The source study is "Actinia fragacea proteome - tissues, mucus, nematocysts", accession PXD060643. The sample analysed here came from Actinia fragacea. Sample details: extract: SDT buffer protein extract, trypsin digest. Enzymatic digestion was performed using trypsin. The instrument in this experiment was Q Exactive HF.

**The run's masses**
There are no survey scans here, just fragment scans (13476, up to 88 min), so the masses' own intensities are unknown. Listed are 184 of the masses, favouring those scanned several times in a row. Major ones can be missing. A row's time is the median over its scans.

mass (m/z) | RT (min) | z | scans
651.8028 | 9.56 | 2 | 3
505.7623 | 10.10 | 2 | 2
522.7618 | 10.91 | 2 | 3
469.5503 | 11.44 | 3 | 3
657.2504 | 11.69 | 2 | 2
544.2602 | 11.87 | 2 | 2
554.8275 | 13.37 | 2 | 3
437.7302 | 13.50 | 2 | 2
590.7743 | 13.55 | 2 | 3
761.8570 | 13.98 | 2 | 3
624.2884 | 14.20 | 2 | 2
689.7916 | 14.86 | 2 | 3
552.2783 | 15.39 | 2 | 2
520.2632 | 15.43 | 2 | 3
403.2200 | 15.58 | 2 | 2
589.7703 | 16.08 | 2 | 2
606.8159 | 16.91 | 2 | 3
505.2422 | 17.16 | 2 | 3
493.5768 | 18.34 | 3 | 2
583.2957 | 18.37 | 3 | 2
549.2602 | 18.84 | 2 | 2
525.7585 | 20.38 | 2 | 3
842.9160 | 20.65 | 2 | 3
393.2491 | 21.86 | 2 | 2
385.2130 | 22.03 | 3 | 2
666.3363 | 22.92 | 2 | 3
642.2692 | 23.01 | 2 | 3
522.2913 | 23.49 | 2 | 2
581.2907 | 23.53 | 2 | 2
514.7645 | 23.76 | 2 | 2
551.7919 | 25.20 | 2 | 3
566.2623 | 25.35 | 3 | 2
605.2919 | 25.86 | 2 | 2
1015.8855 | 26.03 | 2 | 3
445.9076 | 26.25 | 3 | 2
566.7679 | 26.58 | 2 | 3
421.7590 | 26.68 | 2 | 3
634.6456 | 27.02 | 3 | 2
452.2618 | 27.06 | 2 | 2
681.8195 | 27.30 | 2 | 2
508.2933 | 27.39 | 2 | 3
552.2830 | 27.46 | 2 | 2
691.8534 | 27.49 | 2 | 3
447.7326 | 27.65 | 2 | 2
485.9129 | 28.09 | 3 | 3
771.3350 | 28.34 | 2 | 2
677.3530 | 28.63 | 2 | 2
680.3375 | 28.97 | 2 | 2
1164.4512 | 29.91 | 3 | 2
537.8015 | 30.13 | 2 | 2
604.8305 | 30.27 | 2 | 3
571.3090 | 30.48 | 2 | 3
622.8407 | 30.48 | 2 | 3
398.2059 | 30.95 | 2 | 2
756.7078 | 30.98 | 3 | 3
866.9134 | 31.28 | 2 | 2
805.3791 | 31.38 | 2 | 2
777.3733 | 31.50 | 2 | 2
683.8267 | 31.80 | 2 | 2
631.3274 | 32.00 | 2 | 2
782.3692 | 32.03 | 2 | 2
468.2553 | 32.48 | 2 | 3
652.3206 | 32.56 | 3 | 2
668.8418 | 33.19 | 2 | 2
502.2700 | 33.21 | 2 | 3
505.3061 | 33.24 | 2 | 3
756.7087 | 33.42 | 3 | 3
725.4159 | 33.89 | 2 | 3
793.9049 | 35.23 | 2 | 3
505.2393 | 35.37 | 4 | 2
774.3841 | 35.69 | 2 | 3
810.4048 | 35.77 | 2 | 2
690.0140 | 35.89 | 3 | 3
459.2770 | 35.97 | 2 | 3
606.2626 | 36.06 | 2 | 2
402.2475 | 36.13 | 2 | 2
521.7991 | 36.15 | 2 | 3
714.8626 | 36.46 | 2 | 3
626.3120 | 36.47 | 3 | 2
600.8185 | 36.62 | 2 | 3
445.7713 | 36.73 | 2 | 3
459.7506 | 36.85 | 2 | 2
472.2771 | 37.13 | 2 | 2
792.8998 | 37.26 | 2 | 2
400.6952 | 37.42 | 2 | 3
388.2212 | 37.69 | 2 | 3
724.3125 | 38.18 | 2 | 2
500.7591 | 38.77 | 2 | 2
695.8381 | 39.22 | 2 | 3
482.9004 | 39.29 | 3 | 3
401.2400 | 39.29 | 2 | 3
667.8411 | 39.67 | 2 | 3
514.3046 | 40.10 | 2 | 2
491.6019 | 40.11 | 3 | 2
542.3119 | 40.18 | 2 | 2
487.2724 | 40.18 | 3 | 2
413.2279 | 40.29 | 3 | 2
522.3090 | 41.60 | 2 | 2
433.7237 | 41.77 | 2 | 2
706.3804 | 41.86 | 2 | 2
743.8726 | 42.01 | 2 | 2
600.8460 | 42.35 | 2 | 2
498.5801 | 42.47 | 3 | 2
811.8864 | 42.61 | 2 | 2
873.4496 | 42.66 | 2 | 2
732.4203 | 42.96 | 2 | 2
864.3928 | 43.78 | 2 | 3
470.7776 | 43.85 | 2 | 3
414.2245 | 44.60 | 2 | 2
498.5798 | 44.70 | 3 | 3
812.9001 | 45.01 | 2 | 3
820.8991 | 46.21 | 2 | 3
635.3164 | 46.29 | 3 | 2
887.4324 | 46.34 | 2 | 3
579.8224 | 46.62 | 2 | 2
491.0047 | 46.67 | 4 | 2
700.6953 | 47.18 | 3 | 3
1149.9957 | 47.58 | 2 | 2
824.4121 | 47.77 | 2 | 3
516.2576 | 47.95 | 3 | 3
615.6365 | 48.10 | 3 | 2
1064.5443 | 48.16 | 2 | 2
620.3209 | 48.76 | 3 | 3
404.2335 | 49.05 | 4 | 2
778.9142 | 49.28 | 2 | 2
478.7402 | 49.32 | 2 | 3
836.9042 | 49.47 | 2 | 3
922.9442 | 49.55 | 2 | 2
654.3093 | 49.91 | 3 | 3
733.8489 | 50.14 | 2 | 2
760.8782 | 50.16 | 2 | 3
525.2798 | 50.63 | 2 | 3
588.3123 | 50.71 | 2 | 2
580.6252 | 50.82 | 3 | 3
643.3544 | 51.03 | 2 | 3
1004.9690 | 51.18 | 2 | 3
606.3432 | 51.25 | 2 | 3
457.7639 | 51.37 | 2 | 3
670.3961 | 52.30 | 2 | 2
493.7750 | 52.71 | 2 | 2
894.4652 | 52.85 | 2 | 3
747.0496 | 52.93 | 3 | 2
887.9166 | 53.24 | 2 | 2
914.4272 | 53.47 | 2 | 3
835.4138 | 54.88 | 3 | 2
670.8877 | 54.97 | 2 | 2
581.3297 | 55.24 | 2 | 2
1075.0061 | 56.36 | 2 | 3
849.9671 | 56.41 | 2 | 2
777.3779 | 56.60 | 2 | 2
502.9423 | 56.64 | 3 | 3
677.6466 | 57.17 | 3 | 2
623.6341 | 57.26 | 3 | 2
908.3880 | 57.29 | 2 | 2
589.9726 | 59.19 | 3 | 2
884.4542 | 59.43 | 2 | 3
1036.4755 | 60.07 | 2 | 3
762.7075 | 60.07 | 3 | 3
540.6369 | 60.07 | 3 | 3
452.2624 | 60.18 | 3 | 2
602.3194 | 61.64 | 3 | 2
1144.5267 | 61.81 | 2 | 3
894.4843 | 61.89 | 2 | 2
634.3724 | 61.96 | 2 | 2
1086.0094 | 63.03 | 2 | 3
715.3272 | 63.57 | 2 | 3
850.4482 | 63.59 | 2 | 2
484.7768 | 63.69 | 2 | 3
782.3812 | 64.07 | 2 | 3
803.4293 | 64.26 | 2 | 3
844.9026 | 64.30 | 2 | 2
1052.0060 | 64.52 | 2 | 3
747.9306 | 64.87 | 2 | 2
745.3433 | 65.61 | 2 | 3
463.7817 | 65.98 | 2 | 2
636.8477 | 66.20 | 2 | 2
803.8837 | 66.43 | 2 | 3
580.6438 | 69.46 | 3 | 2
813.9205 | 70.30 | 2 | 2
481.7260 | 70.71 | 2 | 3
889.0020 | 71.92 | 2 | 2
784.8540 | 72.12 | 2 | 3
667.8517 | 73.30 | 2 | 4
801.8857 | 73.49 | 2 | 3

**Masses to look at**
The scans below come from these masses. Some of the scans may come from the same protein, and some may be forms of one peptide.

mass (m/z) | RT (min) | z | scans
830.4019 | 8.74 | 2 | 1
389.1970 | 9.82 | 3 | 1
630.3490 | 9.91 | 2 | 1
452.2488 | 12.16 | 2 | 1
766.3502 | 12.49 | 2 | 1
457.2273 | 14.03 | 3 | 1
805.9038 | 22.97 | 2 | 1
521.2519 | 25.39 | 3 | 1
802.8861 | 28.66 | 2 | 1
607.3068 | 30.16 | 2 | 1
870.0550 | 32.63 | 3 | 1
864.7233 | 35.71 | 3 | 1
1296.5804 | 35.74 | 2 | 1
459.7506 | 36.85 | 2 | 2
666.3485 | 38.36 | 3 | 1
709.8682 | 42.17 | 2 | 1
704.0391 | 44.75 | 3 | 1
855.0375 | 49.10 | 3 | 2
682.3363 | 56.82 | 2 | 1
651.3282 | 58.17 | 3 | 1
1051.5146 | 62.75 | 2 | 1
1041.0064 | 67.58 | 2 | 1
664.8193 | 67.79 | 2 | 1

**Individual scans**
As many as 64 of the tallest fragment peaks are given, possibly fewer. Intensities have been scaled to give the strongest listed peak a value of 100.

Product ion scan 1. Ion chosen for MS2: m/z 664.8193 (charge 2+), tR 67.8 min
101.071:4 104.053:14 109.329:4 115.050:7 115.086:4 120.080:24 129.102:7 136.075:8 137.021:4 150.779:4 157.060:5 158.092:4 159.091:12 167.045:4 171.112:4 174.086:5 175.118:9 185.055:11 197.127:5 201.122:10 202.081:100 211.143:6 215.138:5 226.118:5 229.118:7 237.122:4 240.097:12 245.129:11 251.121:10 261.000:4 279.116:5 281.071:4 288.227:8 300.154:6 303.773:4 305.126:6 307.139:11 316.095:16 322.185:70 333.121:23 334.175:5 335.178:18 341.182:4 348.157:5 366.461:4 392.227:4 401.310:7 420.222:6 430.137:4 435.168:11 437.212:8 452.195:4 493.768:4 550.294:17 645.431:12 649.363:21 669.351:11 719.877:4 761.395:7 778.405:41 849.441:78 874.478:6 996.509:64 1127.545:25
Candidate sequences:
- SNMFAEVIDFR 0.99
Protein: Glutathione hydrolase 1 proenzyme-like (LOC116305715, A0A6P8J145, Actinia tenebrosa)
Fragment assignments:
imm M 104.053
imm F 120.080
y1-NH3 158.092
a2 174.086
y1 175.118
b2-NH3 185.055
internal-EV-CO 201.122
b2 202.081
internal-EV 229.118
internal-MF-CO 251.121
internal-MF 279.116
internal-AEV 300.154
a3 305.126
b3-NH3 316.095
y2 322.185
b3 333.121
y3 437.212
y4 550.294
y5 649.363
y6 778.405
y7 849.441
y8 996.509
y9 1127.545

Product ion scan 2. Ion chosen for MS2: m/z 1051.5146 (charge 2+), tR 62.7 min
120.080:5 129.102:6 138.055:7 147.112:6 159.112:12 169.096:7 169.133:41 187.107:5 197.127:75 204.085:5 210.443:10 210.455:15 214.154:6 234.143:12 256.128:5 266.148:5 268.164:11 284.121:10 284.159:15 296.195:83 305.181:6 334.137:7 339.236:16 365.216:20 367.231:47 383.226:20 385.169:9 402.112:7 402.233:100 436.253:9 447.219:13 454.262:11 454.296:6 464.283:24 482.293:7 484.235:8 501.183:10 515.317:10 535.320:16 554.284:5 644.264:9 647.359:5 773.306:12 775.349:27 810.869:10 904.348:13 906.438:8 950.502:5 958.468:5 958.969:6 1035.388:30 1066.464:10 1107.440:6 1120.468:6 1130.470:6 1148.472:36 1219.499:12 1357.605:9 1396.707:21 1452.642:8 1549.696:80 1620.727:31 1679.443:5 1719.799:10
Candidate sequences:
- SVPVVAPGETVC(+57.02)EMMIPASK 0.90
Protein: Far upstream element-binding protein 3-like isoform X1 (LOC116290080, A0A6P8H924, Actinia tenebrosa)
Fragment assignments:
y1-H2O 129.102
y1 147.112
a2 159.112
b2-H2O 169.096
internal-VP-CO 169.133
b2 187.107
internal-VP 197.127
y2 234.143
internal-PAS 256.128
b3-H2O 266.148
internal-VAP 268.164
internal-PGE 284.121
b3 284.159
internal-VPV 296.195
y3 305.181
b4-H2O 365.216
internal-PVVA 367.231
b4 383.226
internal-PGET 385.169
y4 402.233
a5 454.296
b5-H2O 464.283
b5 482.293
internal-PGETV 484.235
y5 515.317
b6-H2O 535.320
internal-PGETVC(+57.02) 644.264
y14++ 775.349
y15++ 810.869
y8 906.438
y18++ 958.468
y18++ isotope 958.969
y9 1066.464
y13 1452.642
y14 1549.696
y15 1620.727
y16 1719.799

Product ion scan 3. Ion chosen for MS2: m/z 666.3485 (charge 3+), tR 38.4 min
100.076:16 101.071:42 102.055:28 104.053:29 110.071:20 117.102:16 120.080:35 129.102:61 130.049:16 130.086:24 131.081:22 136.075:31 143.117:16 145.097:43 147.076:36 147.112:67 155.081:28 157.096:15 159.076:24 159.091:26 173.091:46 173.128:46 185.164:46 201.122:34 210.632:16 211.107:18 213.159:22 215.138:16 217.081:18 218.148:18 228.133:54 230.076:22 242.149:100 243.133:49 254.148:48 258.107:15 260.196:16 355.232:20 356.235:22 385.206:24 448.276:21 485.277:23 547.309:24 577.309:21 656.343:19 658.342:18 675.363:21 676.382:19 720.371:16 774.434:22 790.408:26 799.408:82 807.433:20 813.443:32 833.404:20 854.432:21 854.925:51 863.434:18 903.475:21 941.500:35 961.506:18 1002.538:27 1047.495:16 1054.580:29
Candidate sequences:
- ATVQGTQEQIQHVESTIK 0.99
Protein: Far upstream element-binding protein 3-like isoform X1 (LOC116290080, A0A6P8H924, Actinia tenebrosa)
Fragment assignments:
imm Q 101.071
imm E 102.055
imm H 110.071
y1-H2O 129.102
y1-NH3 130.086
a2 145.097
y1 147.112
b2-H2O 155.081
b2 173.091
b3-H2O 254.148
y2 260.196
y4 448.276
y5 577.309
y11++ 656.343
y6 676.382
y12++ 720.371
y14-H2O++ 790.408
y14++ 799.408
y7 813.443
y15-H2O++ 854.432
y15-NH3++ 854.925
y15++ 863.434
y8 941.500
y9 1054.580

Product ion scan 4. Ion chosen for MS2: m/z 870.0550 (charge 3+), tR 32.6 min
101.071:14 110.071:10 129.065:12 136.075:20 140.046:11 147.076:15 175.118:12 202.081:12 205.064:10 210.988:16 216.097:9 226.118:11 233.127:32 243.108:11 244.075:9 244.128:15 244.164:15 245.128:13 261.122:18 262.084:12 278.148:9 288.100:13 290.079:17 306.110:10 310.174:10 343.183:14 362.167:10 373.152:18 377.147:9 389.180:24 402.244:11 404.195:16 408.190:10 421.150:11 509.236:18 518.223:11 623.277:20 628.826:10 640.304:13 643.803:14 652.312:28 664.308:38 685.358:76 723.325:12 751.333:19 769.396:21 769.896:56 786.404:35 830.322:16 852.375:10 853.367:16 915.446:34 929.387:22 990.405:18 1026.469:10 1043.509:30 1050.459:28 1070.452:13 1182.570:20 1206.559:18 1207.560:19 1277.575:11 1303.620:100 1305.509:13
Candidate sequences:
- M(+15.99)GTAPQGSDGSSNVPYQETPADQVR 0.90
Protein: Far upstream element-binding protein 3-like isoform X1 (LOC116290080, A0A6P8H924, Actinia tenebrosa)
Fragment assignments:
imm Q 101.071
imm Y 136.075
y1 175.118
b2 205.064
b3-H2O 288.100
b3 306.110
y6++ 343.183
b4 377.147
internal-PYQ 389.180
y3 402.244
internal-PYQE 518.223
y11-NH3++ 643.803
y11++ 652.312
y6 685.358
y7 786.404
y8 915.446
y9-NH3 1026.469
y9 1043.509
y10 1206.559
y10 isotope 1207.560
y11 1303.620

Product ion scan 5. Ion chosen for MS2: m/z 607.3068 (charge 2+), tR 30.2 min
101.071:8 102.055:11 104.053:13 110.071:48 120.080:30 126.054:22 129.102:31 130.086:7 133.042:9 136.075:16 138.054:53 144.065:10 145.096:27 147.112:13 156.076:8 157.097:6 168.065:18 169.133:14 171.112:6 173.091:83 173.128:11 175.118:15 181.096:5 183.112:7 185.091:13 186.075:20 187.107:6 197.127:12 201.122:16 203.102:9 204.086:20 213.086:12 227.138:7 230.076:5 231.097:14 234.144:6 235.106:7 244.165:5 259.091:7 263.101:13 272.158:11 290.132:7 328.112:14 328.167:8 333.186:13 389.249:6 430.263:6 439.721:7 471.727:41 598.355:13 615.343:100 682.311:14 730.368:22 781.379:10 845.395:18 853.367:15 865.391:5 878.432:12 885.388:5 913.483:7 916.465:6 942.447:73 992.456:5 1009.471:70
Candidate sequences:
- TAVPDDPETLR 0.99
Protein: LIM and SH3 domain protein Lasp-like (LOC116300074, A0A6P8IDY0, Actinia tenebrosa)
Fragment assignments:
imm E 102.055
a2 145.096
b2 173.091
y1 175.118
a3 244.165
b3 272.158
internal-PDD 328.112
y3 389.249
y8++ 471.727
y5 615.343
y6 730.368
y7 845.395
y8 942.447

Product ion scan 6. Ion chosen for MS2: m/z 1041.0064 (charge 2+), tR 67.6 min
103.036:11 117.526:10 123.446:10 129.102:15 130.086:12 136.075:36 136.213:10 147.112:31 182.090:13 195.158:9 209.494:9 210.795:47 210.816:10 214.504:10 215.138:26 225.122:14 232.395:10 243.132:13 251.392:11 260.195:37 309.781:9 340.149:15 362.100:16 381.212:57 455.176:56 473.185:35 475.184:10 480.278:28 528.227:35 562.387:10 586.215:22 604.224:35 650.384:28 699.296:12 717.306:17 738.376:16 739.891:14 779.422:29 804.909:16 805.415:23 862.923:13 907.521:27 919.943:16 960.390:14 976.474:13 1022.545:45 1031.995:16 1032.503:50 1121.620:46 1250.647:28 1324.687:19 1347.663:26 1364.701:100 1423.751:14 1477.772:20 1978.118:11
Candidate sequences:
- ELDDMINEVDKEGLGYIK 0.99
Protein: Calmodulin-like protein 12 (LOC116305655, A0A6P8IVY0, Actinia tenebrosa)
Fragment assignments:
y1-H2O 129.102
y1-NH3 130.086
imm Y 136.075
y1 147.112
a2 215.138
b2-H2O 225.122
b2 243.132
y2 260.195
b3-H2O 340.149
internal-DDM 362.100
b4-H2O 455.176
b4 473.185
internal-LDDM 475.184
y4 480.278
b5-H2O 586.215
b5 604.224
y6 650.384
b6-H2O 699.296
b6 717.306
y7 779.422
y14++ 804.909
y14++ isotope 805.415
y8 907.521
y16++ 919.943
b8 960.390
y17++ 976.474
y9 1022.545
parent-H2O++ 1031.995
parent-NH3++ 1032.503
y10 1121.620
y11 1250.647
y12-NH3 1347.663
y12 1364.701
y13 1477.772

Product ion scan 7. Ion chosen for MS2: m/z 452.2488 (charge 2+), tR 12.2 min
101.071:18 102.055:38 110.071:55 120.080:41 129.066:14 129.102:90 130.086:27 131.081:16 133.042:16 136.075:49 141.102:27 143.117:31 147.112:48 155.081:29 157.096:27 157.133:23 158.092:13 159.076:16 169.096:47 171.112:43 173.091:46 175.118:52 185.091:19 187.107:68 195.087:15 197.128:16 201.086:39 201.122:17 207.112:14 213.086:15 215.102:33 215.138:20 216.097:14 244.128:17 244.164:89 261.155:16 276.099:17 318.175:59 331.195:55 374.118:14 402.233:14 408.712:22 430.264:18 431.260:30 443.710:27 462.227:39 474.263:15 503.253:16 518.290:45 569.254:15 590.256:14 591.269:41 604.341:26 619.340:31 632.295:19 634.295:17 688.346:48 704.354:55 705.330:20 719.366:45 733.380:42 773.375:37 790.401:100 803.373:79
Candidate sequences:
- LGNTSIGNK 0.99
Protein: Protein phosphatase 1 regulatory subunit 32-like (LOC116292816, A0A6P8HM15, Actinia tenebrosa)
Fragment assignments:
y1-H2O 129.102
y1-NH3 130.086
a2 143.117
y1 147.112
b2 171.112
y2-NH3 244.128
y2 261.155
y3 318.175
y4 431.260
y5 518.290
y6 619.340
y7 733.380
y8-NH3 773.375
y8 790.401

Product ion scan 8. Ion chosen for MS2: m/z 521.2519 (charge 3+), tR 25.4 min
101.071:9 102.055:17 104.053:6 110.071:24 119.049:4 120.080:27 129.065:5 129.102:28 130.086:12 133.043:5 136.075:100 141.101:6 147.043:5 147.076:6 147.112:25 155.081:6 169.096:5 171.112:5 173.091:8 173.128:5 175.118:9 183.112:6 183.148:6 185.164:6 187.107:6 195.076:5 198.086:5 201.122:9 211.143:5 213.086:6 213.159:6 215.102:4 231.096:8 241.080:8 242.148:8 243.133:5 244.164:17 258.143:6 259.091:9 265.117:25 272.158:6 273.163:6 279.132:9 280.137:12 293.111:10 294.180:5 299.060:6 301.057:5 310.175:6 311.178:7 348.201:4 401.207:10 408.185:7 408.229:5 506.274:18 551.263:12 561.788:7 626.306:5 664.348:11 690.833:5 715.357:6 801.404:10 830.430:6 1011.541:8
Candidate sequences:
- YEEEPLHISSTEK 0.99
Protein: cAMP-dependent protein kinase (LOC116293512, A0A6P8HVZ2, Actinia tenebrosa)
Fragment assignments:
imm E 102.055
imm H 110.071
y1-H2O 129.102
y1-NH3 130.086
imm Y 136.075
y1 147.112
internal-IS-CO 173.128
internal-IS-H2O 183.112
internal-PL-CO 183.148
internal-IS 201.122
internal-PL 211.143
internal-TE-H2O 213.086
internal-TE 231.096
internal-EE-H2O 241.080
y2-H2O 258.143
internal-EE 259.091
a2 265.117
b2 293.111
internal-PLH 348.201
y7++ 401.207
y9++ 506.274
y5 551.263
y10-H2O++ 561.788
y11-H2O++ 626.306
y6 664.348
y12-H2O++ 690.833
y7 801.404
y9 1011.541

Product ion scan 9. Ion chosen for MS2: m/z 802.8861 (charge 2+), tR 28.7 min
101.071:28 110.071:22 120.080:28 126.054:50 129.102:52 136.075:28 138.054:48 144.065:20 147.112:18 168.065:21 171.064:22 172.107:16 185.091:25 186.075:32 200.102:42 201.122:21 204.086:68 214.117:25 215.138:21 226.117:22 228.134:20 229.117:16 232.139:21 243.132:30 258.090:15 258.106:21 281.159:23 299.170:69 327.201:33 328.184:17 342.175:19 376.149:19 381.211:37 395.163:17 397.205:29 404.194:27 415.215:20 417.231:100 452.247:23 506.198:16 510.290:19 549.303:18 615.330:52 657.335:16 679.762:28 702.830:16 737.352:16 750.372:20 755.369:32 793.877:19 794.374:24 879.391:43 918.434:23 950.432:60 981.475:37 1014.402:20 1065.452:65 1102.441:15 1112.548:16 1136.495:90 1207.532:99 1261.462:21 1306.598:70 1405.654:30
Candidate sequences:
- QAVVAADAGTC(+57.02)SEIGR 0.99
Protein: Glutathione hydrolase 1 proenzyme-like (LOC116305715, A0A6P8J145, Actinia tenebrosa)
Fragment assignments:
a1 101.071
a2 172.107
b2 200.102
y2 232.139
internal-AAD 258.106
b3-H2O 281.159
b3 299.170
b4-NH3 381.211
b5-NH3 452.247
parent-H2O++ 793.877
parent-NH3++ 794.374
y8 879.391
y9 950.432
y10 1065.452
y11 1136.495
y12 1207.532
y13 1306.598
y14 1405.654

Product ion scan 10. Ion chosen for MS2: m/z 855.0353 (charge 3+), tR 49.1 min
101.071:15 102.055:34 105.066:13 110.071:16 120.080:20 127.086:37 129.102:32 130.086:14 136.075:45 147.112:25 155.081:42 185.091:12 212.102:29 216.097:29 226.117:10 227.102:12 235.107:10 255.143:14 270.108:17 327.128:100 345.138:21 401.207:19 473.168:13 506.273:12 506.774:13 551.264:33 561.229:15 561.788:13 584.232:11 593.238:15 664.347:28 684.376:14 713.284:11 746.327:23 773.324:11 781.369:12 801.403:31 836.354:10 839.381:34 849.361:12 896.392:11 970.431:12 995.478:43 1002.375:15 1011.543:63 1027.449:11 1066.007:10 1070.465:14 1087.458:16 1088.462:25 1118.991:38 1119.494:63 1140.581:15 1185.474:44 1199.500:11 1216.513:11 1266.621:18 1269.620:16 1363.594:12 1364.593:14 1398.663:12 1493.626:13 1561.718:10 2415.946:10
Compared with scan 8, the neutral mass is about 1001.35 Da heavier. Shared peaks include that scan's y1, y5, y6, y7, y7++, y9 and y9++.
Candidate sequences:
- GPGDPSNFDDYEEEPLHISSTEK 0.90
Protein: cAMP-dependent protein kinase (LOC116293512, A0A6P8HVZ2, Actinia tenebrosa)
Fragment assignments:
imm E 102.055
imm H 110.071
imm F 120.080
a2 127.086
y1-H2O 129.102
y1-NH3 130.086
imm Y 136.075
y1 147.112
b2 155.081
internal-PS 185.091
b3 212.102
internal-EP 227.102
internal-PGD 270.108
b4 327.128
y7++ 401.207
y9++ 506.273
y9++ isotope 506.774
y5 551.264
internal-PSNFD 561.229
y10-H2O++ 561.788
y6 664.347
y13++ 781.369
y7 801.403
parent-NH3+++ 849.361
y15++ 896.392
b10 1002.375
y9 1011.543
y18++ 1070.465
y19++ 1118.991
y19++ isotope 1119.494
y10 1140.581
y11 1269.620
y12 1398.663
y13 1561.718

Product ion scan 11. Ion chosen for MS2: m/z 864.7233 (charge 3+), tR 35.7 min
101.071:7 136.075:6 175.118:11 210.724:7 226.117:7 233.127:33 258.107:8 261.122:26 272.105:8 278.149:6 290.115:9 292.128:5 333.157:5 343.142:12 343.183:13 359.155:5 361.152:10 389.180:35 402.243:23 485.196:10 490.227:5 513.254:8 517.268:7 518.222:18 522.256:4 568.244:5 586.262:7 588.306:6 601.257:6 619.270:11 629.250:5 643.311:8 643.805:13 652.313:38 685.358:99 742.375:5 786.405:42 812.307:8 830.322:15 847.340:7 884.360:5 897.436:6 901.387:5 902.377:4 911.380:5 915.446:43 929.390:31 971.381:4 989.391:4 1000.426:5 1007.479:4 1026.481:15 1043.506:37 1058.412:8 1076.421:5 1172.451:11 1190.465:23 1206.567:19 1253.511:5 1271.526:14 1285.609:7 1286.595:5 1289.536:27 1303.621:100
Relative to scan 4, the neutral mass is about 16.00 Da lighter. Recurring here: that scan's y6, y6++, y7, y8, y9, y10, y11 and y11++. Shifted by that mass: scan 4's b3 to 290.115, b4 to 361.152.
Candidate sequences:
- MGTAPQGSDGSSNVPYQETPADQVR 0.99
Protein: Far upstream element-binding protein 3-like isoform X1 (LOC116290080, A0A6P8H924, Actinia tenebrosa)
Fragment assignments:
imm Q 101.071
imm Y 136.075
y1 175.118
internal-PQ 226.117
internal-PY-CO 233.127
internal-QE 258.107
internal-PY 261.122
b3-H2O 272.105
b3 290.115
internal-YQ 292.128
a4 333.157
b4-H2O 343.142
y6++ 343.183
internal-QET 359.155
b4 361.152
internal-PYQ 389.180
y3 402.243
internal-PQGSD 485.196
y9-H2O++ 513.254
y4 517.268
internal-PYQE 518.222
y9++ 522.256
b6 586.262
y5 588.306
internal-PYQET 619.270
y11-H2O++ 643.311
y11-NH3++ 643.805
y11++ 652.313
y6 685.358
y7 786.405
y8-H2O 897.436
y8 915.446
b11-H2O 971.381
b11 989.391
y9-NH3 1026.481
y9 1043.506
b12-H2O 1058.412
b12 1076.421
b13-H2O 1172.451
b13 1190.465
y10 1206.567
b14-H2O 1271.526
y11-H2O 1285.609
y11-NH3 1286.595
b14 1289.536
y11 1303.621

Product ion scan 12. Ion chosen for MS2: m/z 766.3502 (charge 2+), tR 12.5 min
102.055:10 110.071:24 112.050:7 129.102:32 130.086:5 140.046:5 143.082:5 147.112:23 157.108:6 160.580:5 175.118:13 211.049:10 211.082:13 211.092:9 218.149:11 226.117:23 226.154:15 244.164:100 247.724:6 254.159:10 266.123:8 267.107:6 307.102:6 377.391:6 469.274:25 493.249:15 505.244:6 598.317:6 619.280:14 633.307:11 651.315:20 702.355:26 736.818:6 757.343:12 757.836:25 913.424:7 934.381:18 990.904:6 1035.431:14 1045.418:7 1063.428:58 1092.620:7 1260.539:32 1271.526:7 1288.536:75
Candidate sequences:
- RPYSDEGEEPQPK 0.90
Protein: Far upstream element-binding protein 3-like isoform X1 (LOC116290080, A0A6P8H924, Actinia tenebrosa)
Fragment assignments:
imm E 102.055
y1-H2O 129.102
y1-NH3 130.086
y1 147.112
internal-PQ 226.117
y2-H2O 226.154
y2 244.164
b2 254.159
y4 469.274
y5 598.317
b5 619.280
parent-H2O++ 757.343
parent-NH3++ 757.836
y8 913.424
b8 934.381
a9 1035.431
b9-H2O 1045.418
b9 1063.428
y11-H2O 1260.539
b11 1288.536

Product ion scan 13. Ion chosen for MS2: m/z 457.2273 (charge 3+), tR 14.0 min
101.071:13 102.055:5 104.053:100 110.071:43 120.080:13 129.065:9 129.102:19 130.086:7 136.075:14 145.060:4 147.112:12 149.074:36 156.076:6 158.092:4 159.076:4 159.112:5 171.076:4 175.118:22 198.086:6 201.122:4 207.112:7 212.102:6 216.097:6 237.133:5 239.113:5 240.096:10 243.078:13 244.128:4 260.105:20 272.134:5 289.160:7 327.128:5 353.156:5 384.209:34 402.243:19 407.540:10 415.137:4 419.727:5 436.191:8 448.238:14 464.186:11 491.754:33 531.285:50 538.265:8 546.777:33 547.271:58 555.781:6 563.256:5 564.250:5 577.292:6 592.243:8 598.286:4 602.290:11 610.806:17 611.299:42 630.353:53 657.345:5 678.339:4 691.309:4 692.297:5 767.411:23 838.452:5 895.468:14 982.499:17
Candidate sequences:
- MQQSGAHVELNR 0.99
Protein: Far upstream element-binding protein 3-like isoform X1 (LOC116290080, A0A6P8H924, Actinia tenebrosa)
Fragment assignments:
imm Q 101.071
imm E 102.055
imm M 104.053
imm H 110.071
internal-GA 129.065
internal-SG 145.060
y1-NH3 158.092
y1 175.118
internal-QS-H2O 198.086
internal-QS 216.097
internal-HV 237.133
b2-NH3 243.078
b2 260.105
y2-NH3 272.134
y2 289.160
internal-SGAH 353.156
y6++ 384.209
y3 402.243
y7++ 419.727
y8++ 448.238
y9++ 491.754
y4 531.285
y10-H2O++ 546.777
y10-NH3++ 547.271
y10++ 555.781
y11-H2O++ 610.806
y11-NH3++ 611.299
y5 630.353
y6 767.411
y7 838.452
y8 895.468
y9 982.499

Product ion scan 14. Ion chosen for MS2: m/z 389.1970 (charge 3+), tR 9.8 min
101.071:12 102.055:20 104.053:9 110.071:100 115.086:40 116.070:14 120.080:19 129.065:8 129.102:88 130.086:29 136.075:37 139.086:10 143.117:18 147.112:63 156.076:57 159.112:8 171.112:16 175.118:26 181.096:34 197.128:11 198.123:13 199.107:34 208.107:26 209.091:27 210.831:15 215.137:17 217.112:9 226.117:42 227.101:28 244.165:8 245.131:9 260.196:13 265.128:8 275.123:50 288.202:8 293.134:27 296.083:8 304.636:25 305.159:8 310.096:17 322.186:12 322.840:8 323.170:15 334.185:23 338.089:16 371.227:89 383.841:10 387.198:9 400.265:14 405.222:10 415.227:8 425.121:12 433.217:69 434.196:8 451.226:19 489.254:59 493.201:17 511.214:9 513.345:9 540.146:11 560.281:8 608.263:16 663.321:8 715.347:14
Candidate sequences:
- QPPQPEPVHH 0.99
Protein: LIM and SH3 domain protein Lasp-like (LOC116300074, A0A6P8IDY0, Actinia tenebrosa)
Fragment assignments:
a1 101.071
imm E 102.055
imm H 110.071
y1 156.076
a2 198.123
b2-H2O 208.107
b2-NH3 209.091
b2 226.117
y4++ 245.131
y2-H2O 275.123
y2 293.134
b3-H2O 305.159
b3 323.170
internal-PVH 334.185
b4-H2O 433.217
b4-NH3 434.196
b4 451.226
y4 489.254
internal-PEPVH 560.281
y6 715.347

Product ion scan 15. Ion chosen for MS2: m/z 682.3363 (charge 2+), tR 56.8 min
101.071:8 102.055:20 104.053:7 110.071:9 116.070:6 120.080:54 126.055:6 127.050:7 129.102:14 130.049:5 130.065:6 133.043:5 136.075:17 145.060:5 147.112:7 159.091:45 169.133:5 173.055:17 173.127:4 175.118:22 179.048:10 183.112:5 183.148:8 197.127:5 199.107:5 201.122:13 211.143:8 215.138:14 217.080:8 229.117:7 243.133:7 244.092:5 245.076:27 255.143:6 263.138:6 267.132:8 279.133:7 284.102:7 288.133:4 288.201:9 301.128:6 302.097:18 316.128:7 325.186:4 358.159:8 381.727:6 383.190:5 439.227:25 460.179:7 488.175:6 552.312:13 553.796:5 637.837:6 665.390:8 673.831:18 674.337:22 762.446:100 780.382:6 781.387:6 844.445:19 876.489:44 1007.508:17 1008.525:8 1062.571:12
Candidate sequences:
- GDEWNPLITYR 0.99
Protein: Cohesin subunit SA-2-like (LOC116292354, A0A6P8HS38, Actinia tenebrosa)
Fragment assignments:
imm E 102.055
imm Y 136.075
a2 145.060
imm W 159.091
b2 173.055
y1 175.118
internal-PL-CO 183.148
internal-IT-H2O 197.127
internal-PL 211.143
internal-IT 215.138
internal-DE-CO 217.080
internal-DE 245.076
internal-EW-CO 288.133
internal-WN 301.128
b3 302.097
internal-EW 316.128
internal-NPL 325.186
y6++ 381.727
y3 439.227
a4 460.179
b4 488.175
y4 552.312
y5 665.390
y6 762.446
y7 876.489
y8 1062.571

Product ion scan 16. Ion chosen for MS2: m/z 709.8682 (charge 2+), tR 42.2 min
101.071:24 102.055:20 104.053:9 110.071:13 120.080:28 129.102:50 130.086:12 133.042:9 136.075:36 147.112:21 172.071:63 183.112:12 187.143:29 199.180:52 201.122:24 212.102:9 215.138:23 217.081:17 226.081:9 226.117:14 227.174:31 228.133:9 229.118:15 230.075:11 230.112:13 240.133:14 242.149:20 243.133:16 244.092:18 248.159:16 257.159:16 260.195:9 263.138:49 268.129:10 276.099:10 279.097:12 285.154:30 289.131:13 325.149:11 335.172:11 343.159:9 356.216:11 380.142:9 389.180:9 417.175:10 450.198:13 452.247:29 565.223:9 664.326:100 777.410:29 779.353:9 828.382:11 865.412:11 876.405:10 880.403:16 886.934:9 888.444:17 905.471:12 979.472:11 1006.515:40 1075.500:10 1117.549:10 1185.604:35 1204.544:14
Candidate sequences:
- GNLQTQLPDGFTK 0.99
Protein: Protein phosphatase 1 regulatory subunit 32-like (LOC116292816, A0A6P8HM15, Actinia tenebrosa)
Fragment assignments:
imm Q 101.071
imm F 120.080
y1-H2O 129.102
y1-NH3 130.086
y1 147.112
b2 172.071
y2 248.159
a3 257.159
b3-NH3 268.129
b3 285.154
internal-PDGF 417.175
y4 452.247
y6 664.326
y7 777.410
y8-NH3 888.444
y8 905.471
y9 1006.515
y10-NH3 1117.549

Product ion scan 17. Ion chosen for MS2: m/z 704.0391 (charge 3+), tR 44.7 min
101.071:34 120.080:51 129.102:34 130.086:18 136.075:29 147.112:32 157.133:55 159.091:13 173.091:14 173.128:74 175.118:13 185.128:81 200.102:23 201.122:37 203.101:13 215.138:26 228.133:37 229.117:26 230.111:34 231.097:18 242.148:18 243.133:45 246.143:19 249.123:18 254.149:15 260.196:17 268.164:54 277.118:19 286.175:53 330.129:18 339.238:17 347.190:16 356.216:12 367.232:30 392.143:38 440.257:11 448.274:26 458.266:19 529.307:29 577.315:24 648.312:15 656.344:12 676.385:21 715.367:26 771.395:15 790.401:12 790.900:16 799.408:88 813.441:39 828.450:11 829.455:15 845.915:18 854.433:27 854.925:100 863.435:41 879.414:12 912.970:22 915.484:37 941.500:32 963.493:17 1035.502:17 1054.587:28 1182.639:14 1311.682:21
Compared with scan 3, the neutral mass is about 113.07 Da heavier. The peaks in common include scan 3's y5, y6, y7, y8, y9, y11++, y14++ and y15++.
Candidate sequences:
- IATVQGTQEQIQHVESTIK 0.90
Protein: Far upstream element-binding protein 3-like isoform X1 (LOC116290080, A0A6P8H924, Actinia tenebrosa)
Fragment assignments:
imm Q 101.071
y1-H2O 129.102
y1-NH3 130.086
y1 147.112
a2 157.133
internal-AT 173.091
internal-TV-CO 173.128
b2 185.128
internal-TV 201.122
internal-TI 215.138
internal-VQ 228.133
internal-VE 229.117
internal-TQ 230.111
internal-QI 242.148
y2 260.196
b3-H2O 268.164
b3 286.175
b4-H2O 367.232
y4 448.274
y5 577.315
y11++ 656.344
y6 676.385
y14-H2O++ 790.401
y14-NH3++ 790.900
y14++ 799.408
y7 813.441
y15-H2O++ 854.433
y15-NH3++ 854.925
y15++ 863.435
y16++ 912.970
y8 941.500
y17++ 963.493
y9 1054.587
y10 1182.639
y11 1311.682

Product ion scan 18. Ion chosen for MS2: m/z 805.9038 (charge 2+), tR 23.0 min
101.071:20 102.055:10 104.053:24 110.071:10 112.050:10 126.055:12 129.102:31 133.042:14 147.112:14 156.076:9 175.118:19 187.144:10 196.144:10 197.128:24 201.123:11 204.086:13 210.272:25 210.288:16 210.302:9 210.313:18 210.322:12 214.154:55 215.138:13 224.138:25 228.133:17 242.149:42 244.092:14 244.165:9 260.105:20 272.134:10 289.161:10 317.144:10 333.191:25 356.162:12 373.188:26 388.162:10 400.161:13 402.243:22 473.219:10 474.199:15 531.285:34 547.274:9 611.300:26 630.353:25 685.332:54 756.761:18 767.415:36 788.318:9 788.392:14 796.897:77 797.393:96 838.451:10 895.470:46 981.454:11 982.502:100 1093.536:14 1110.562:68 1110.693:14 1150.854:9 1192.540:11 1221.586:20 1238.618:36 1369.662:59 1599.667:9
Relative to scan 13, the neutral mass is about 241.13 Da heavier. Recurring here: that scan's y2, y3, y4, y5, y6, y7, y8 and y9.
Candidate sequences:
- QIMQQSGAHVELNR 0.99
Protein: Far upstream element-binding protein 3-like isoform X1 (LOC116290080, A0A6P8H924, Actinia tenebrosa)
Fragment assignments:
a1 101.071
imm E 102.055
imm M 104.053
imm H 110.071
y1 175.118
a2 214.154
b2-H2O 224.138
internal-LN 228.133
b2 242.149
internal-MQ 260.105
y2-NH3 272.134
y2 289.161
b3-NH3 356.162
b3 373.188
internal-MQQ 388.162
y3 402.243
y4 531.285
y10-NH3++ 547.274
b5-H2O 611.300
y5 630.353
y12++ 685.332
y6 767.415
parent-H2O++ 796.897
parent-NH3++ 797.393
y7 838.451
y8 895.470
b9 981.454
y9 982.502
y10-NH3 1093.536
y10 1110.562
b11-NH3 1192.540
y11-NH3 1221.586
y11 1238.618
y12 1369.662

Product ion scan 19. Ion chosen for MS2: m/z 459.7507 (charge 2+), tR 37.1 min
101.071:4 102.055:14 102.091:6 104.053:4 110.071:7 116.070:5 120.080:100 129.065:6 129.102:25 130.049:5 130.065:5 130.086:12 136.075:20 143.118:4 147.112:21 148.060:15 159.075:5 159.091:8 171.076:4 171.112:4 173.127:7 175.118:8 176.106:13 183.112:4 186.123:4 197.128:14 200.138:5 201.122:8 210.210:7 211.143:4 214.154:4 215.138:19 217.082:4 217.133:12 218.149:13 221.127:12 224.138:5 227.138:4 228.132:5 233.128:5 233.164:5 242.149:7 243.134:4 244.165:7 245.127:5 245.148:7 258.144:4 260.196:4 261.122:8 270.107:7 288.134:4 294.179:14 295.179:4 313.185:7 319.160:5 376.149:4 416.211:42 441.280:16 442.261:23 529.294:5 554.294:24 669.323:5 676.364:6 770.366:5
Candidate sequences:
- EIFLPGDK 0.80
Protein: Glutamate-rich WD repeat-containing protein 1 (LOC116289430, A0A6P8H9L3, Actinia tenebrosa), if the peptide is right
Fragment assignments:
a1 102.055
imm F 120.080
y1-H2O 129.102
y1-NH3 130.086
y1 147.112
a2 215.138
b2 243.134
internal-PGD 270.107
y3 319.160
y4 416.211
y5 529.294
y6 676.364

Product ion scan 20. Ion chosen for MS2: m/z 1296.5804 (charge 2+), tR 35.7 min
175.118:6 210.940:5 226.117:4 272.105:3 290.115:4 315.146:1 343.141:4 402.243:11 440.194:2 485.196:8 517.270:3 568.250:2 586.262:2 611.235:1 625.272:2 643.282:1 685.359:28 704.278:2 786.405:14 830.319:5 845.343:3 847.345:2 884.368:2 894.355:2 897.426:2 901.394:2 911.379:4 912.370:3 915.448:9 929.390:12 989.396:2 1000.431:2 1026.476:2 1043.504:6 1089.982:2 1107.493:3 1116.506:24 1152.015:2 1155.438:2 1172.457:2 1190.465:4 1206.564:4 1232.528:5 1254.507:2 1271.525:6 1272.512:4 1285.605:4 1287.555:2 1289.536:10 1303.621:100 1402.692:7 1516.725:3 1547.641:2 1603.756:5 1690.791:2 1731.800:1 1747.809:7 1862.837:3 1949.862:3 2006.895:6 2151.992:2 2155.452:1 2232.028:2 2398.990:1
The same neutral mass as scan 11, at another charge and at about the same time. Recurring here: scan 11's y3, y4, y6, y7, y8, y9, y10 and y11.
Candidate sequences:
- MGTAPQGSDGSSNVPYQETPADQVR 0.99
Protein: Far upstream element-binding protein 3-like isoform X1 (LOC116290080, A0A6P8H924, Actinia tenebrosa)
Fragment assignments:
y1 175.118
internal-PQ 226.117
b3-H2O 272.105
b3 290.115
b4-H2O 343.141
y3 402.243
b5-H2O 440.194
internal-PQGSD 485.196
y4 517.270
b6-H2O 568.250
b6 586.262
b7-H2O 625.272
b7 643.282
y6 685.359
y7 786.405
b9 845.343
y8 915.448
b11 989.396
y9-NH3 1026.476
y9 1043.504
y21-H2O++ 1107.493
y21++ 1116.506
y22++ 1152.015
b13-H2O 1172.457
b13 1190.465
y10 1206.564
b14-H2O 1271.525
b14-NH3 1272.512
y11-H2O 1285.605
b14 1289.536
y11 1303.621
y12 1402.692
y13 1516.725
y14 1603.756
y15 1690.791
y16 1747.809
y17 1862.837
y18 1949.862
y19 2006.895

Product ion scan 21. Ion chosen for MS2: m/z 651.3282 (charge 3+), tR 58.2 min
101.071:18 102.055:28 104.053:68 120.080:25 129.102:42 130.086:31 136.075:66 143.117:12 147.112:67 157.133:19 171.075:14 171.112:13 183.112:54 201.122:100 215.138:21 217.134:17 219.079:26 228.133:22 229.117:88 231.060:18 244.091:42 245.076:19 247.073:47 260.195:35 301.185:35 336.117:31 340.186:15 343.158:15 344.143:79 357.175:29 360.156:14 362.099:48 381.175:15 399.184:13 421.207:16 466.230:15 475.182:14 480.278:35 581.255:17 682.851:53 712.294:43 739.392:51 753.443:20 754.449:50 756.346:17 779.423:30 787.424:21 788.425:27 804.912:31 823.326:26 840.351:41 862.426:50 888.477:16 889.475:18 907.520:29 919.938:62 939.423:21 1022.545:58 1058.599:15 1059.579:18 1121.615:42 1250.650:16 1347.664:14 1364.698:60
Relative to scan 6, this peptide measures about 129.04 Da lighter. The peaks in common include scan 6's y7, y8, y9, y10, y11, y12, y14++ and y16++. Moved by the same mass: scan 6's b4 to 344.143 (b3 here), b5 to 475.182 (b4 here).
Candidate sequences:
- LDDMINEVDKEGLGYIK 0.99
Protein: Calmodulin-like protein 12 (LOC116305655, A0A6P8IVY0, Actinia tenebrosa)
Fragment assignments:
imm E 102.055
imm M 104.053
y1-H2O 129.102
y1-NH3 130.086
imm Y 136.075
internal-GL-CO 143.117
y1 147.112
internal-GL 171.112
a2 201.122
internal-DM-CO 219.079
internal-IN 228.133
b2 229.117
internal-DD 231.060
internal-NE 244.091
internal-DM 247.073
y2 260.195
internal-NEV 343.158
b3 344.143
internal-INE 357.175
internal-DMI 360.156
internal-DDM 362.099
b4 475.182
y4 480.278
y12++ 682.851
y13++ 739.392
b14-H2O++ 756.346
y7 779.423
y14++ 804.912
y15++ 862.426
y8 907.520
y16++ 919.938
y9 1022.545
y10 1121.615
y11 1250.650
y12-NH3 1347.664
y12 1364.698

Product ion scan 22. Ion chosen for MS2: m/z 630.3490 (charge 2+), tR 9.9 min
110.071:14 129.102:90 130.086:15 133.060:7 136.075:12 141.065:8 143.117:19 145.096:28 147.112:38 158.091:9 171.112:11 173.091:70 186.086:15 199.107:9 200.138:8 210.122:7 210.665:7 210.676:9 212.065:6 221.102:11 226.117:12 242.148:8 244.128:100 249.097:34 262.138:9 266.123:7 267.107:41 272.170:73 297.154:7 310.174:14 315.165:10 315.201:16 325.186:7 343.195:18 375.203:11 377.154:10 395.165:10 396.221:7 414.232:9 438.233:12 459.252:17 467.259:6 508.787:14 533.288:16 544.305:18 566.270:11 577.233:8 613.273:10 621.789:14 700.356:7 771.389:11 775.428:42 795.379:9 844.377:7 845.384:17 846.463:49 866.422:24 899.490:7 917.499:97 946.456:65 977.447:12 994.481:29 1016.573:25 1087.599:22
Candidate sequences: unidentified

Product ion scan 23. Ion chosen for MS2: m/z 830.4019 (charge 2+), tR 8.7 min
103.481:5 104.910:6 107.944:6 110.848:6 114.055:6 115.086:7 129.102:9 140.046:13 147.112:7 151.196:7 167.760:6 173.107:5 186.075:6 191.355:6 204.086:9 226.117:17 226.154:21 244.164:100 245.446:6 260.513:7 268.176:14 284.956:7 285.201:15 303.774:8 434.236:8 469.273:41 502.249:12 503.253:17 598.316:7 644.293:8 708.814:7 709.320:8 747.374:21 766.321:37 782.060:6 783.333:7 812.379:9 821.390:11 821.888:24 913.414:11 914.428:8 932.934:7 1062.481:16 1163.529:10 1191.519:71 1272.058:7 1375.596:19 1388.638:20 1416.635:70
Against scan 12, the neutral mass is about 128.10 Da heavier. The peaks in common include that scan's y1, y2, y4, y5 and y8. Moved by the same mass: scan 12's b5 to 747.374 (b6 here), b8 to 1062.481 (b9 here), b9 to 1191.519 (b10 here), b11 to 1416.635 (b12 here).
Candidate sequences:
- KRPYSDEGEEPQPK 0.90
Protein: Far upstream element-binding protein 3-like isoform X1 (LOC116290080, A0A6P8H924, Actinia tenebrosa)
Fragment assignments:
y1-H2O 129.102
y1 147.112
internal-PQ 226.117
y2-H2O 226.154
y2 244.164
b2-NH3 268.176
b2 285.201
y4 469.273
y5 598.316
b12++ 708.814
b12++ isotope 709.320
b6 747.374
parent-H2O++ 821.390
parent-NH3++ 821.888
y8 913.414
b9 1062.481
a10 1163.529
b10 1191.519
y12 1375.596
a12 1388.638
b12 1416.635

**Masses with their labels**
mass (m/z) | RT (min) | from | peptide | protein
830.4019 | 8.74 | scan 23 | KRPYSDEGEEPQPK | Far upstream element-binding protein 3-like isoform X1 (A0A6P8H924)
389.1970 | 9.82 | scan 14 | QPPQPEPVHH | LIM and SH3 domain protein Lasp-like (A0A6P8IDY0)
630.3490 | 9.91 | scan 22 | unknown | -
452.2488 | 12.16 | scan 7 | LGNTSIGNK | Protein phosphatase 1 regulatory subunit 32-like (A0A6P8HM15)
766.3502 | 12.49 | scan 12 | RPYSDEGEEPQPK | Far upstream element-binding protein 3-like isoform X1 (A0A6P8H924)
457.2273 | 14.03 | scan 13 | MQQSGAHVELNR | Far upstream element-binding protein 3-like isoform X1 (A0A6P8H924)
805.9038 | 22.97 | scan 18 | QIMQQSGAHVELNR | Far upstream element-binding protein 3-like isoform X1 (A0A6P8H924)
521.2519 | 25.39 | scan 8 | YEEEPLHISSTEK | cAMP-dependent protein kinase (A0A6P8HVZ2)
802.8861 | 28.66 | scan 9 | QAVVAADAGTC(+57.02)SEIGR | Glutathione hydrolase 1 proenzyme-like (A0A6P8J145)
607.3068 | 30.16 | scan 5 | TAVPDDPETLR | LIM and SH3 domain protein Lasp-like (A0A6P8IDY0)
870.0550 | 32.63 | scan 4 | M(+15.99)GTAPQGSDGSSNVPYQETPADQVR | Far upstream element-binding protein 3-like isoform X1 (A0A6P8H924)
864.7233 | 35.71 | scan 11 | MGTAPQGSDGSSNVPYQETPADQVR | Far upstream element-binding protein 3-like isoform X1 (A0A6P8H924)
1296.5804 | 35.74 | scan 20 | MGTAPQGSDGSSNVPYQETPADQVR | Far upstream element-binding protein 3-like isoform X1 (A0A6P8H924)
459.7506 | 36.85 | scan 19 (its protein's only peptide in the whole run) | EIFLPGDK (uncertain) | Glutamate-rich WD repeat-containing protein 1 (A0A6P8H9L3), if the peptide is right (rests on one peptide)
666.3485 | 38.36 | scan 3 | ATVQGTQEQIQHVESTIK | Far upstream element-binding protein 3-like isoform X1 (A0A6P8H924)
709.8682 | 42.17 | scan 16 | GNLQTQLPDGFTK | Protein phosphatase 1 regulatory subunit 32-like (A0A6P8HM15)
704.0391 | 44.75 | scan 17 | IATVQGTQEQIQHVESTIK | Far upstream element-binding protein 3-like isoform X1 (A0A6P8H924)
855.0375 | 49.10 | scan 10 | GPGDPSNFDDYEEEPLHISSTEK | cAMP-dependent protein kinase (A0A6P8HVZ2)
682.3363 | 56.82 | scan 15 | GDEWNPLITYR | Cohesin subunit SA-2-like (A0A6P8HS38)
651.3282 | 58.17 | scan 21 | LDDMINEVDKEGLGYIK | Calmodulin-like protein 12 (A0A6P8IVY0)
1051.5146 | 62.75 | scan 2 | SVPVVAPGETVC(+57.02)EMMIPASK | Far upstream element-binding protein 3-like isoform X1 (A0A6P8H924)
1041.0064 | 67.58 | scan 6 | ELDDMINEVDKEGLGYIK | Calmodulin-like protein 12 (A0A6P8IVY0)
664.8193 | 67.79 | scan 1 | SNMFAEVIDFR | Glutathione hydrolase 1 proenzyme-like (A0A6P8J145)

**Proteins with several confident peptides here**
- Scans 1 and 9: 2 peptides of Glutathione hydrolase 1 proenzyme-like (LOC116305715, A0A6P8J145, Actinia tenebrosa). These scans cover residues 80-95 and 137-147 of its 611 residues.
- Scans 2, 3, 4, 11, 12, 13, 17, 18, 20 and 23: 8 peptides of Far upstream element-binding protein 3-like isoform X1 (LOC116290080, A0A6P8H924, Actinia tenebrosa). These scans cover residues 37-75, 194-213, 350-368 and 417-430 of its 663 residues.
- Scans 5 and 14: 2 peptides of LIM and SH3 domain protein Lasp-like (LOC116300074, A0A6P8IDY0, Actinia tenebrosa). These scans cover residues 98-108 and 164-173 of its 240 residues.
- Scans 6 and 21: 2 peptides of Calmodulin-like protein 12 (LOC116305655, A0A6P8IVY0, Actinia tenebrosa). These scans cover residues 229-246 of its 327 residues.
- Scans 7 and 16: 2 peptides of Protein phosphatase 1 regulatory subunit 32-like (LOC116292816, A0A6P8HM15, Actinia tenebrosa). These scans cover residues 336-344 and 393-405 of its 457 residues.
- Scans 8 and 10: 2 peptides of cAMP-dependent protein kinase (LOC116293512, A0A6P8HVZ2, Actinia tenebrosa). These scans cover residues 320-342 of its 350 residues.